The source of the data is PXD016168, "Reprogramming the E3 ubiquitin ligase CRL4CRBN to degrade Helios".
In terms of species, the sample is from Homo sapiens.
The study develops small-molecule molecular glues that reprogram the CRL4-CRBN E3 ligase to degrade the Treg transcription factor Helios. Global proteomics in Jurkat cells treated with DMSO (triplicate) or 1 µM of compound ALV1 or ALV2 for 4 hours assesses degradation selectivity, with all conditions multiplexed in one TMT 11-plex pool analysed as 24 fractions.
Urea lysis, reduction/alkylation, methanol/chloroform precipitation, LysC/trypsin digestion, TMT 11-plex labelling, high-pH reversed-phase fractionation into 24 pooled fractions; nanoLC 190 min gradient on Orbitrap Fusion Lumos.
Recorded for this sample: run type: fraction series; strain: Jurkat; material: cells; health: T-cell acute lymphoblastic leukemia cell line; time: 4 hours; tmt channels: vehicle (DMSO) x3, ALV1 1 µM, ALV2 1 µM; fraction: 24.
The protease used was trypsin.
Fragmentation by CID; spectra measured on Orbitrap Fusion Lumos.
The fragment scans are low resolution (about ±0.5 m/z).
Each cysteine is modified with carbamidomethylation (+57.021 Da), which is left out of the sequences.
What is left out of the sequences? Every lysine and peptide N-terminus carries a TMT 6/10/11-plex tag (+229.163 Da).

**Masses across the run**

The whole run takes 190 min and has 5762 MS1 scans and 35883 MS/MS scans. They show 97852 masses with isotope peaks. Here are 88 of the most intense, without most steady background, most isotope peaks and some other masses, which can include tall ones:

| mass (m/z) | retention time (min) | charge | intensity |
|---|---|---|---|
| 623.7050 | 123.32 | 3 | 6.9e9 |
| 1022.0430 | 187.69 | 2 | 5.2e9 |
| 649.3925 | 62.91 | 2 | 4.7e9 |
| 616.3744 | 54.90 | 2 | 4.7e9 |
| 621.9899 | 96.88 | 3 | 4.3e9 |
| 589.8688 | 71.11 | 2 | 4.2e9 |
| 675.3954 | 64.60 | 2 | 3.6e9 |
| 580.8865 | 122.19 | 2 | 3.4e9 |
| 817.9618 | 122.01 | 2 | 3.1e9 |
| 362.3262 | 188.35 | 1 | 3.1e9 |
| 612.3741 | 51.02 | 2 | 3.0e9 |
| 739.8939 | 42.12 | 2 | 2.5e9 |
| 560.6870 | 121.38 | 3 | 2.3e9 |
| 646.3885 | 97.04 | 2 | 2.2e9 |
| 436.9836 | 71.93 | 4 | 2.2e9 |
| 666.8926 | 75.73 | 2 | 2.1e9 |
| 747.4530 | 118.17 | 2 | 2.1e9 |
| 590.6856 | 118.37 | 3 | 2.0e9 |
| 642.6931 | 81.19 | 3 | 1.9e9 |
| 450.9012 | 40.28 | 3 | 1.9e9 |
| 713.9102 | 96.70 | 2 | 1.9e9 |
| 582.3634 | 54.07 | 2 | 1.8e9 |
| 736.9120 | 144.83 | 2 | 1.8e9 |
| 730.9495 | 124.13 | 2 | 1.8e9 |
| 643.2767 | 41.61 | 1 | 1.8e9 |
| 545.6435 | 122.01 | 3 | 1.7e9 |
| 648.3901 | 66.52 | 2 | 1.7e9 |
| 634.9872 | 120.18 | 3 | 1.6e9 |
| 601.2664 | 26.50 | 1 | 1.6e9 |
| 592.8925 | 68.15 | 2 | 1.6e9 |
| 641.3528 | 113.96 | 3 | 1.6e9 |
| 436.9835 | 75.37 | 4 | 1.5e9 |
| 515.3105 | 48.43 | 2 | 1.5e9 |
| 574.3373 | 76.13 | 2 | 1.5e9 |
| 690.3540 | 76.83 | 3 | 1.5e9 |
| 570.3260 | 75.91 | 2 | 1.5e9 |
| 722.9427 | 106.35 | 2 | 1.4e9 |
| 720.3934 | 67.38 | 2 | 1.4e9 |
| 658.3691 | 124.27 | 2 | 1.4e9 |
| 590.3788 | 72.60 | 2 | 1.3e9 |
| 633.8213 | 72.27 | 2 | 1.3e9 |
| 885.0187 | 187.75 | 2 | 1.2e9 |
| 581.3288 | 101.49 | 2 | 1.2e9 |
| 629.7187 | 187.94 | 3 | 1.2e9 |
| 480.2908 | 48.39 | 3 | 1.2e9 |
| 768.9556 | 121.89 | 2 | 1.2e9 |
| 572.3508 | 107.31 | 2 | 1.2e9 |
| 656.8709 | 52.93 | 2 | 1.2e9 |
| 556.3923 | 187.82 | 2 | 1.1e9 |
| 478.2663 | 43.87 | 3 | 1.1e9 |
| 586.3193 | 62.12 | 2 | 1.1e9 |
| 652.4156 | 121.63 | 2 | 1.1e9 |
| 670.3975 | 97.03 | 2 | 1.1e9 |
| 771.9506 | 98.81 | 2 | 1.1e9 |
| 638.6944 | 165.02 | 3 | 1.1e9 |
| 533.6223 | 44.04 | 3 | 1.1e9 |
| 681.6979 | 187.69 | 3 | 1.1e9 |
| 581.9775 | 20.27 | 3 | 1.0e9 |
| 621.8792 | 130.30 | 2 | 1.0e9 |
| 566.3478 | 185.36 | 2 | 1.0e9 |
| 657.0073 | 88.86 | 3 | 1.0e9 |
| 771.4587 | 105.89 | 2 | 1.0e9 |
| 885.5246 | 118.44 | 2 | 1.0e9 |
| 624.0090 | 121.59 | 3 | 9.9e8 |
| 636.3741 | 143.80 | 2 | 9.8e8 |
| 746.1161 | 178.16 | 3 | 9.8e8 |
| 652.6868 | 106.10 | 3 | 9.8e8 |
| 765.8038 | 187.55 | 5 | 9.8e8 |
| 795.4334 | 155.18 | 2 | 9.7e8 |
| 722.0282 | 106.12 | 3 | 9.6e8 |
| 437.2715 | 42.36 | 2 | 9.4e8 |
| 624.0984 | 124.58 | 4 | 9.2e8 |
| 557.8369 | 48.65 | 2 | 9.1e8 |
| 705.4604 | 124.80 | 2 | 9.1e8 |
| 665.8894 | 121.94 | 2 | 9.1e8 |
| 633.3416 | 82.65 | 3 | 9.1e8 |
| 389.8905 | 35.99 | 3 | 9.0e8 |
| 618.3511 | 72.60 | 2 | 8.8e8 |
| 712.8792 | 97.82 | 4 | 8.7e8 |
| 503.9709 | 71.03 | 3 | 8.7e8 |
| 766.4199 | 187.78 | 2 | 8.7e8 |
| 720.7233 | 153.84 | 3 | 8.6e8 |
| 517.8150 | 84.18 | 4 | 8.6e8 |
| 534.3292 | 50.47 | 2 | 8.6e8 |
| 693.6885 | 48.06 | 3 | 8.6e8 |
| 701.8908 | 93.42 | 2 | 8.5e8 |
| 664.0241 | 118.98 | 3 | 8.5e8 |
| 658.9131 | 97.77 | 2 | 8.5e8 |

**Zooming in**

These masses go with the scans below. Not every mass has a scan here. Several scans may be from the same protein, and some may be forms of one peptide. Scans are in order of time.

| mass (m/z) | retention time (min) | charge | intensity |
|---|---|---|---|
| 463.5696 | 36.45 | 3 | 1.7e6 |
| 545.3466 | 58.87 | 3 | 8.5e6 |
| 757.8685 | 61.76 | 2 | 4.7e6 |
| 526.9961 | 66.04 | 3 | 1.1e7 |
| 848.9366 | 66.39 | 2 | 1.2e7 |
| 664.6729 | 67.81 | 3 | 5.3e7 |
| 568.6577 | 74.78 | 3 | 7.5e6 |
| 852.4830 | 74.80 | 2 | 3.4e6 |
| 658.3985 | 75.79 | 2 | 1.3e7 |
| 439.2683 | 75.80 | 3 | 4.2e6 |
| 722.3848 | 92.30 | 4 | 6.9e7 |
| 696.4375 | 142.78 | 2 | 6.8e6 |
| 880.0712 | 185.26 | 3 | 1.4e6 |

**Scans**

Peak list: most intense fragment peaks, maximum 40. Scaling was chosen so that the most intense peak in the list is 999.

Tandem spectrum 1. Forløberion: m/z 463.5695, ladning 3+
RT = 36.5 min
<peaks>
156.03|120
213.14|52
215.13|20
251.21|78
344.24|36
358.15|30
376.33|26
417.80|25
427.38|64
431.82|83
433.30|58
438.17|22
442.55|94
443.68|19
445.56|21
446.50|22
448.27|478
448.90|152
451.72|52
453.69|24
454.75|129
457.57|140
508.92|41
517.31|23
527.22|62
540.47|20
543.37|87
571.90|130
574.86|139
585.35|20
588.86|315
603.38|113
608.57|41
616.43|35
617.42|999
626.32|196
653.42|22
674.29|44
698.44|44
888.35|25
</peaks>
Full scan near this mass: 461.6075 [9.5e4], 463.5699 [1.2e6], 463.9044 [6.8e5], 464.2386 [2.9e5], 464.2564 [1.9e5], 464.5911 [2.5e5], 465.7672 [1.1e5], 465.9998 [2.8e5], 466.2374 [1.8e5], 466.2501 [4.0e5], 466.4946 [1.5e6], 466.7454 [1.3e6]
Fragment ions: 156.03 -> y1; 213.14 -> y2; 251.21 -> b2++; 431.82 -> b5++; 457.57 -> precursor-H2O+++; 508.92 -> b7++; 527.22 -> y5; 588.86 -> b8++; 617.42 -> b9++; 674.29 -> y6; 698.44 -> b4-NH3; 888.35 -> y8
Candidate: RDTLFGPCGH (confident, 99%)
Source protein: E3 ubiquitin-protein ligase MIB1 (MIB1, Q86YT6)

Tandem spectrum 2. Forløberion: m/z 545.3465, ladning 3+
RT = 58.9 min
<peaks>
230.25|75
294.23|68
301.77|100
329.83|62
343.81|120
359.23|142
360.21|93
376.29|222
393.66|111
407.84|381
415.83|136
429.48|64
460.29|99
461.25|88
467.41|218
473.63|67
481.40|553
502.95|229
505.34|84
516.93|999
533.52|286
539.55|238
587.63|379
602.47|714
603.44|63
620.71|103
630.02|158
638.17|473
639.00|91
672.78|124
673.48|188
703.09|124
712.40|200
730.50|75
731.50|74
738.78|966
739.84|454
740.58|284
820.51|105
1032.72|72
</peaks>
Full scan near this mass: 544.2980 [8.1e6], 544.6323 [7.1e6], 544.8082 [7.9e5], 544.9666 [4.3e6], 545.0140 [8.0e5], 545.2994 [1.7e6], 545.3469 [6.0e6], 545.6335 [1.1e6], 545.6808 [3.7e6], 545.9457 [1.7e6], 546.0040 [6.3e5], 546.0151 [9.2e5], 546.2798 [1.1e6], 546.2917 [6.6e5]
Fragment ions: 294.23 -> b1++; 301.77 -> y3++; 343.81 -> b2++; 359.23 -> y1-NH3; 376.29 -> y1; 407.84 -> b3++; 481.40 -> b4++; 505.34 -> y2; 516.93 -> b5++; 539.55 -> precursor-H2O+++; 587.63 -> b1; 602.47 -> y3; 603.44 -> y3 M+1; 630.02 -> b7++; 673.48 -> y4; 820.51 -> y5; 1032.72 -> b5
Candidate: KVQFAPEK (confident, 99%)
Source protein: Beta-arrestin-2 (ARRB2, P32121)

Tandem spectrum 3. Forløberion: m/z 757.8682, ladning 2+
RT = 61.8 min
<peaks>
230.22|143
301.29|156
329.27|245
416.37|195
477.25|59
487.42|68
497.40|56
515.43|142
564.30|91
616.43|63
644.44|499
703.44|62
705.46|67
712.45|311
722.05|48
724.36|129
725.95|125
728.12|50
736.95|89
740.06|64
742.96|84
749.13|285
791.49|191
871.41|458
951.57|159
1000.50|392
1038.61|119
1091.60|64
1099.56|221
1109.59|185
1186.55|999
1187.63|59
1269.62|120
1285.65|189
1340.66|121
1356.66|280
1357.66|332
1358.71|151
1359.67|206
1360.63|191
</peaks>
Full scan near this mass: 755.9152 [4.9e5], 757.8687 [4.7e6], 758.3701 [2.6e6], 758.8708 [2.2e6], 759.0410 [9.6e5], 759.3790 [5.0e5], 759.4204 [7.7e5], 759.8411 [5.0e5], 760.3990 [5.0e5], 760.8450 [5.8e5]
Fragment ions: 301.29 -> a1; 329.27 -> b1; 416.37 -> b2; 477.25 -> y4; 487.42 -> a3; 497.40 -> b3-H2O; 515.43 -> b3; 564.30 -> y5; 616.43 -> a4; 644.44 -> b4; 724.36 -> y6; 749.13 -> precursor-H2O++; 791.49 -> b5; 871.41 -> y7; 951.57 -> b6; 1000.50 -> y8; 1038.61 -> b7; 1091.60 -> b8-H2O; 1099.56 -> y9; 1109.59 -> b8; 1186.55 -> y10; 1187.63 -> y10 M+1; 1269.62 -> b9; 1340.66 -> b10
Candidate: VSVEFCSACAR (confident, 99%)
Source protein: CREB/ATF bZIP transcription factor (CREBZF, Q9NS37)

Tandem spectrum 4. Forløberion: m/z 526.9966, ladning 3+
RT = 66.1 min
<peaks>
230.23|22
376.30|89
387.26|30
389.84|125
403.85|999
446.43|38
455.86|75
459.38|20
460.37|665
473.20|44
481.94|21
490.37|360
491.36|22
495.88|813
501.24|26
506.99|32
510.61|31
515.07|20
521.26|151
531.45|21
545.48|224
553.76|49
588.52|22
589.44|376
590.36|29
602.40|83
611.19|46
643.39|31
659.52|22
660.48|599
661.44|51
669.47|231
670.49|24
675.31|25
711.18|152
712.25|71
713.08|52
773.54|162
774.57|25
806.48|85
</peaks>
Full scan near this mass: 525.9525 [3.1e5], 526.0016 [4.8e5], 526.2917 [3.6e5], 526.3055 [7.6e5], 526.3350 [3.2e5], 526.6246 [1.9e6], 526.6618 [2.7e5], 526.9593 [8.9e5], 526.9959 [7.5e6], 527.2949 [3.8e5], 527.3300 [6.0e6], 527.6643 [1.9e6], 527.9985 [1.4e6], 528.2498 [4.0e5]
Fragment ions: 376.30 -> y1; 387.26 -> y5++; 403.85 -> b5++; 455.86 -> y6++; 459.38 -> b2; 460.37 -> b6++; 490.37 -> y2; 491.36 -> y2 M+1; 495.88 -> b7++; 521.26 -> precursor-H2O+++; 545.48 -> b8++; 589.44 -> y3; 590.36 -> y3 M+1; 602.40 -> b9++ or y9-H2O++; 660.48 -> y4; 661.44 -> y4 M+1; 669.47 -> b4; 670.49 -> b4 M+1; 773.54 -> y5; 774.57 -> y5 M+1; 806.48 -> b5
Candidate: QTPLHIAVNK (confident, 99%)
Source protein: E3 ubiquitin-protein ligase MIB1 (MIB1, Q86YT6)

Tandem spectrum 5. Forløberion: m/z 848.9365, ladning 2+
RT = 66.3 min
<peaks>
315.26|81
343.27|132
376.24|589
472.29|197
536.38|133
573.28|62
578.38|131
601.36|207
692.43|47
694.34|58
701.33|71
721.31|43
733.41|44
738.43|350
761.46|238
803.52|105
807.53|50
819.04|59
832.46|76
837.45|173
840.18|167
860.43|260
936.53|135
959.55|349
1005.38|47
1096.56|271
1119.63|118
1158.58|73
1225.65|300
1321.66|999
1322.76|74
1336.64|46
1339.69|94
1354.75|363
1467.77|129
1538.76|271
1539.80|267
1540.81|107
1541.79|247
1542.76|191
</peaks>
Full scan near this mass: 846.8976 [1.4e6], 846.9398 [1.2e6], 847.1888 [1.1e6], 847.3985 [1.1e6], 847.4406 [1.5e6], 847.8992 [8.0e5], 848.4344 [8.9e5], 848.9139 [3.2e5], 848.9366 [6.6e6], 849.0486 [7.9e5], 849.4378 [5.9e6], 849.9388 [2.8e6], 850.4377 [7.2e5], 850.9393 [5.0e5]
Fragment ions: 315.26 -> a1; 343.27 -> b1; 376.24 -> y1; 472.29 -> b2; 573.28 -> a3; 578.38 -> y3; 601.36 -> b3; 721.31 -> y4-NH3; 733.41 -> a4; 738.43 -> y4; 761.46 -> b4; 832.46 -> a5; 837.45 -> y5; 840.18 -> precursor-H2O++; 860.43 -> b5; 936.53 -> y6; 959.55 -> b6; 1096.56 -> y7; 1119.63 -> b7; 1225.65 -> y8; 1321.66 -> b9; 1322.76 -> b9 M+1; 1336.64 -> y9-H2O; 1354.75 -> y9
Candidate: IEECVVCSDK (confident, 99%)
Source protein: E3 ubiquitin-protein ligase MIB1 (MIB1, Q86YT6)

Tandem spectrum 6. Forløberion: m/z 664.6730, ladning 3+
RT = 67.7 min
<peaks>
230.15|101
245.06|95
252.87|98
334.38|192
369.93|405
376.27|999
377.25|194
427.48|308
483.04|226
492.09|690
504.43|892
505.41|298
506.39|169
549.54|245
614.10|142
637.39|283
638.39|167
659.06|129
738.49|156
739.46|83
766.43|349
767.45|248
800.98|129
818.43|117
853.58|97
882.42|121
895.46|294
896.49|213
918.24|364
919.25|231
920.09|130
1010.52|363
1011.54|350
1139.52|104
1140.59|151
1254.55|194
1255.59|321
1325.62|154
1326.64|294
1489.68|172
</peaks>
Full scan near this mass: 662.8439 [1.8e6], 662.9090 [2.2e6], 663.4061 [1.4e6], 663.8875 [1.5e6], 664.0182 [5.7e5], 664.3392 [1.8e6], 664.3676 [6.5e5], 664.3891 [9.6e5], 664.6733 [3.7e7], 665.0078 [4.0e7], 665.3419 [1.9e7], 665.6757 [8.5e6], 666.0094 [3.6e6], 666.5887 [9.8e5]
Fragment ions: 376.27 -> y1; 377.25 -> y1 M+1; 427.48 -> b6++; 483.04 -> b7-H2O++; 492.09 -> b7++; 614.10 -> y8++; 638.39 -> y3; 659.06 -> precursor-H2O+++; 738.49 -> a5; 766.43 -> b5; 767.45 -> y4; 853.58 -> b6; 896.49 -> y5; 1010.52 -> y6; 1139.52 -> y7
Candidate: INHTASENEEFN(deam)K (tentative, 55%); else INHTASEN(deam)EEFNK (doubtful, 35%); else IN(deam)HTASENEEFNK (doubtful, 5%)
These differ only in where the modification sits.
Source protein: Sentrin-specific protease 6 (SENP6, Q9GZR1)

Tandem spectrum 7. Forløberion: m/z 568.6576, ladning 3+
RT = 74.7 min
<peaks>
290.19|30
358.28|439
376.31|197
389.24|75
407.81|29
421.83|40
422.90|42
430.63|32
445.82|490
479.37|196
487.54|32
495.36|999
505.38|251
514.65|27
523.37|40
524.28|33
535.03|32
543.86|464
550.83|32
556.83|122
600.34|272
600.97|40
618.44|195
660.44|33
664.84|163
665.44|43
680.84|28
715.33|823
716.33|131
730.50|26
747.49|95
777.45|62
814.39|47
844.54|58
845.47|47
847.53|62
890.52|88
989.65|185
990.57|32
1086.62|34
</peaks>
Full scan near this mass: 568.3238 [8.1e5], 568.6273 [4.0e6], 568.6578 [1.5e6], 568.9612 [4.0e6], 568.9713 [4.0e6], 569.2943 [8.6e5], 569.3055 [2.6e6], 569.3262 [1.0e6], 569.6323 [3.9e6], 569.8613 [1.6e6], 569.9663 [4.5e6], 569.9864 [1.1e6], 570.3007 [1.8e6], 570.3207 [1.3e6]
Fragment ions: 358.28 -> y1-H2O; 376.31 -> y1; 422.90 -> b7++; 479.37 -> b8++; 505.38 -> y2; 543.86 -> b9++; 600.34 -> b10++ or y3-H2O; 618.44 -> y3; 664.84 -> b11++; 730.50 -> y4-NH3; 747.49 -> y4; 844.54 -> b7; 1086.62 -> b9
Candidate: AASAGEQLELEK (confident, 99%)
Source protein: Serologically defined colon cancer antigen 8 (SDCCAG8, Q86SQ7)

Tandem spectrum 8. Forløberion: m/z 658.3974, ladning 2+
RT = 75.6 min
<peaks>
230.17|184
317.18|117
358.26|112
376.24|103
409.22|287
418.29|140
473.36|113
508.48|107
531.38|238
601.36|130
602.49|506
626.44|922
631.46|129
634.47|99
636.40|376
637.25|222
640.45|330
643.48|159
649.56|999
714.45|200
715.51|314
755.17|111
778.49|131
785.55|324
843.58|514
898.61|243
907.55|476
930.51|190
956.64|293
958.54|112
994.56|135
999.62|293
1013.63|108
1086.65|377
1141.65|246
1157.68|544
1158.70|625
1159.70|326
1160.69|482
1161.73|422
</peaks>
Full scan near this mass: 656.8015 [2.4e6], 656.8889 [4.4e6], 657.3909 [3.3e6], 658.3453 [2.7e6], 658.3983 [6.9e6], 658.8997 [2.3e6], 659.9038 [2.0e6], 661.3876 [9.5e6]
Fragment ions: 317.18 -> b1; 418.29 -> b2; 473.36 -> y4; 531.38 -> b3; 601.36 -> y5; 602.49 -> b4; 649.56 -> precursor-H2O++; 714.45 -> y6; 715.51 -> b5; 785.55 -> y7; 843.58 -> b6; 898.61 -> y8; 956.64 -> b7; 999.62 -> y9; 1013.63 -> b8; 1141.65 -> b9
Candidate: STLALQLGQR (confident, 99%)
Source protein: tRNA dimethylallyltransferase (TRIT1, Q9H3H1)

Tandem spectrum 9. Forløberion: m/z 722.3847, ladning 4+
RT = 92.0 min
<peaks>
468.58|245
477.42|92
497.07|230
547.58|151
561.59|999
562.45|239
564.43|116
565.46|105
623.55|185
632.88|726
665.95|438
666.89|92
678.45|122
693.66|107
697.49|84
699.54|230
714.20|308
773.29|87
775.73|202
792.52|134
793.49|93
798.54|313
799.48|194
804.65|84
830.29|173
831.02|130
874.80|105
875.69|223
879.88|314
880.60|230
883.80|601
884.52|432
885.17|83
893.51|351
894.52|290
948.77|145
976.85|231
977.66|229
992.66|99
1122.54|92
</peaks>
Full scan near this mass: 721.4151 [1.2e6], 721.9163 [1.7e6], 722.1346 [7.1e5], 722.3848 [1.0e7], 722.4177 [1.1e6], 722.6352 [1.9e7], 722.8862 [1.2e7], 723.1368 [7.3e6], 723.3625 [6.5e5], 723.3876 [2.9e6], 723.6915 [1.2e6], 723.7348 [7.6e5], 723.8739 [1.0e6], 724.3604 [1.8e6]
Fragment ions: 468.58 -> b5++; 477.42 -> y2; 497.07 -> b6++ or y7++; 561.59 -> b7++; 564.43 -> y3; 678.45 -> y4; 773.29 -> b11++; 792.52 -> y5; 798.54 -> b4; 799.48 -> b4 M+1; 830.29 -> b12++; 879.88 -> b13++; 883.80 -> y14++; 893.51 -> y6; 976.85 -> y16++; 992.66 -> y7 or b6
Candidate: ELYYHGEPLNVNVHVTNNSTK (confident, 99%)
Source protein: Beta-arrestin-2 (ARRB2, P32121)

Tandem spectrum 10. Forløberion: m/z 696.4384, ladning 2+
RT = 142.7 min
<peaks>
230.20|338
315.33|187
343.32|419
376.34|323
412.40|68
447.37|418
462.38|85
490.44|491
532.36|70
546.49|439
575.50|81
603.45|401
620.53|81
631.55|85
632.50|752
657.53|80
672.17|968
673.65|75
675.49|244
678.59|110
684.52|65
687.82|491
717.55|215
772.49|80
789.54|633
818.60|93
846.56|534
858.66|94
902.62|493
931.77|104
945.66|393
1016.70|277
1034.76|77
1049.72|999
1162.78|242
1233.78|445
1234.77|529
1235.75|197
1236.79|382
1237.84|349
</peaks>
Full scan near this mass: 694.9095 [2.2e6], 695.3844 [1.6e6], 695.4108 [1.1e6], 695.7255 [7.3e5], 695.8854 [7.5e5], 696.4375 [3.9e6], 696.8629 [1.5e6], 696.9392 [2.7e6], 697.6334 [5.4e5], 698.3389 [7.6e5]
Fragment ions: 315.33 -> a1; 343.32 -> b1; 376.34 -> y1; 447.37 -> y2; 462.38 -> a2; 490.44 -> b2; 546.49 -> y3; 575.50 -> a3; 603.45 -> b3; 657.53 -> y4-H2O; 675.49 -> y4; 687.82 -> precursor-H2O++; 717.55 -> b4; 772.49 -> y5-NH3; 789.54 -> y5; 818.60 -> a5; 846.56 -> b5; 902.62 -> y6; 945.66 -> b6; 1016.70 -> b7; 1049.72 -> y7
Candidate: LFLNEVAK (confident, 99%)
Source protein: E3 ubiquitin-protein ligase TRIM8 (TRIM8, Q9BZR9)

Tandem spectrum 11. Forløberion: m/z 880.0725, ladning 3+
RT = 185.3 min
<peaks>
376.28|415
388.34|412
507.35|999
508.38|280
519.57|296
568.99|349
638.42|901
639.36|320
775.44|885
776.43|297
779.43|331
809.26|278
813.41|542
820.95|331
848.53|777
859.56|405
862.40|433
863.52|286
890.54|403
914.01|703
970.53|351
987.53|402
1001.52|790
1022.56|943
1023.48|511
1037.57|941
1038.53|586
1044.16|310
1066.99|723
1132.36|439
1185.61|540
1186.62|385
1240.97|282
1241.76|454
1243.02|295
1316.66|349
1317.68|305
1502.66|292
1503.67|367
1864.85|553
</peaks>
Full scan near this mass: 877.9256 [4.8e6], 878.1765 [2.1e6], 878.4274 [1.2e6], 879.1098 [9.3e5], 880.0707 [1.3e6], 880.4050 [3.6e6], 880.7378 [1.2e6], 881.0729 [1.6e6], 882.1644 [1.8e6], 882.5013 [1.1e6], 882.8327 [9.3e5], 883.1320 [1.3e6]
Fragment ions: 376.28 -> y1; 388.34 -> y4++; 507.35 -> y2; 508.38 -> y2 M+1; 519.57 -> y6++; 568.99 -> y7++; 638.42 -> y3; 639.36 -> y3 M+1; 775.44 -> y4; 776.43 -> y4 M+1; 779.43 -> b4; 809.26 -> y11++; 890.54 -> y5; 1022.56 -> b7; 1023.48 -> b7 M+1; 1037.57 -> y6; 1038.53 -> y6 M+1; 1132.36 -> b17++; 1185.61 -> b8; 1186.62 -> b8 M+1; 1316.66 -> b9; 1317.68 -> b9 M+1; 1502.66 -> b11
Candidate: NQCFGGEYMGEVFDHMMK (confident, 99%)
Source protein: Ubiquitin carboxyl-terminal hydrolase 9X (USP9X, Q93008) (or a close relative)

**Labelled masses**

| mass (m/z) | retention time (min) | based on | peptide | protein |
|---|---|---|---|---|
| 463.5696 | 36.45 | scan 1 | RDTLFGPCGH | MIB1 |
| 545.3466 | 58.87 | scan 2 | KVQFAPEK | ARRB2 |
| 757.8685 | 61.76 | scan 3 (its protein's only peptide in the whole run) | VSVEFCSACAR | CREBZF (rests on one peptide) |
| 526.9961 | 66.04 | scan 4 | QTPLHIAVNK | MIB1 |
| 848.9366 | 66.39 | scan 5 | IEECVVCSDK | MIB1 |
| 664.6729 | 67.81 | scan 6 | INHTASENEEFN(deam)K (site uncertain) | SENP6 |
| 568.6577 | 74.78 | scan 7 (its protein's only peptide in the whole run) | AASAGEQLELEK | SDCCAG8 (rests on one peptide) |
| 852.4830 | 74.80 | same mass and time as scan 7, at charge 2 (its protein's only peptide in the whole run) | AASAGEQLELEK | SDCCAG8 (rests on one peptide) |
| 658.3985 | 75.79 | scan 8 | STLALQLGQR | TRIT1 |
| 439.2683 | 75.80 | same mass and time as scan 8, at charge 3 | STLALQLGQR | TRIT1 |
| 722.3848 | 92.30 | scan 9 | ELYYHGEPLNVNVHVTNNSTK | ARRB2 |
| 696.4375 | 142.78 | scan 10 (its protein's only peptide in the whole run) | LFLNEVAK | TRIM8 (rests on one peptide) |
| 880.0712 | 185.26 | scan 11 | NQCFGGEYMGEVFDHMMK | USP9X (or a close relative) |

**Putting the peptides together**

- Scans 1, 4 and 5: 3 peptides of E3 ubiquitin-protein ligase MIB1 (MIB1, Q86YT6). These scans cover residues 531-540, 827-836 and 863-872 of its 1006 residues.
- Scans 2 and 9: 2 peptides of Beta-arrestin-2 (ARRB2, P32121). These scans cover residues 171-178 and 207-227 of its 409 residues.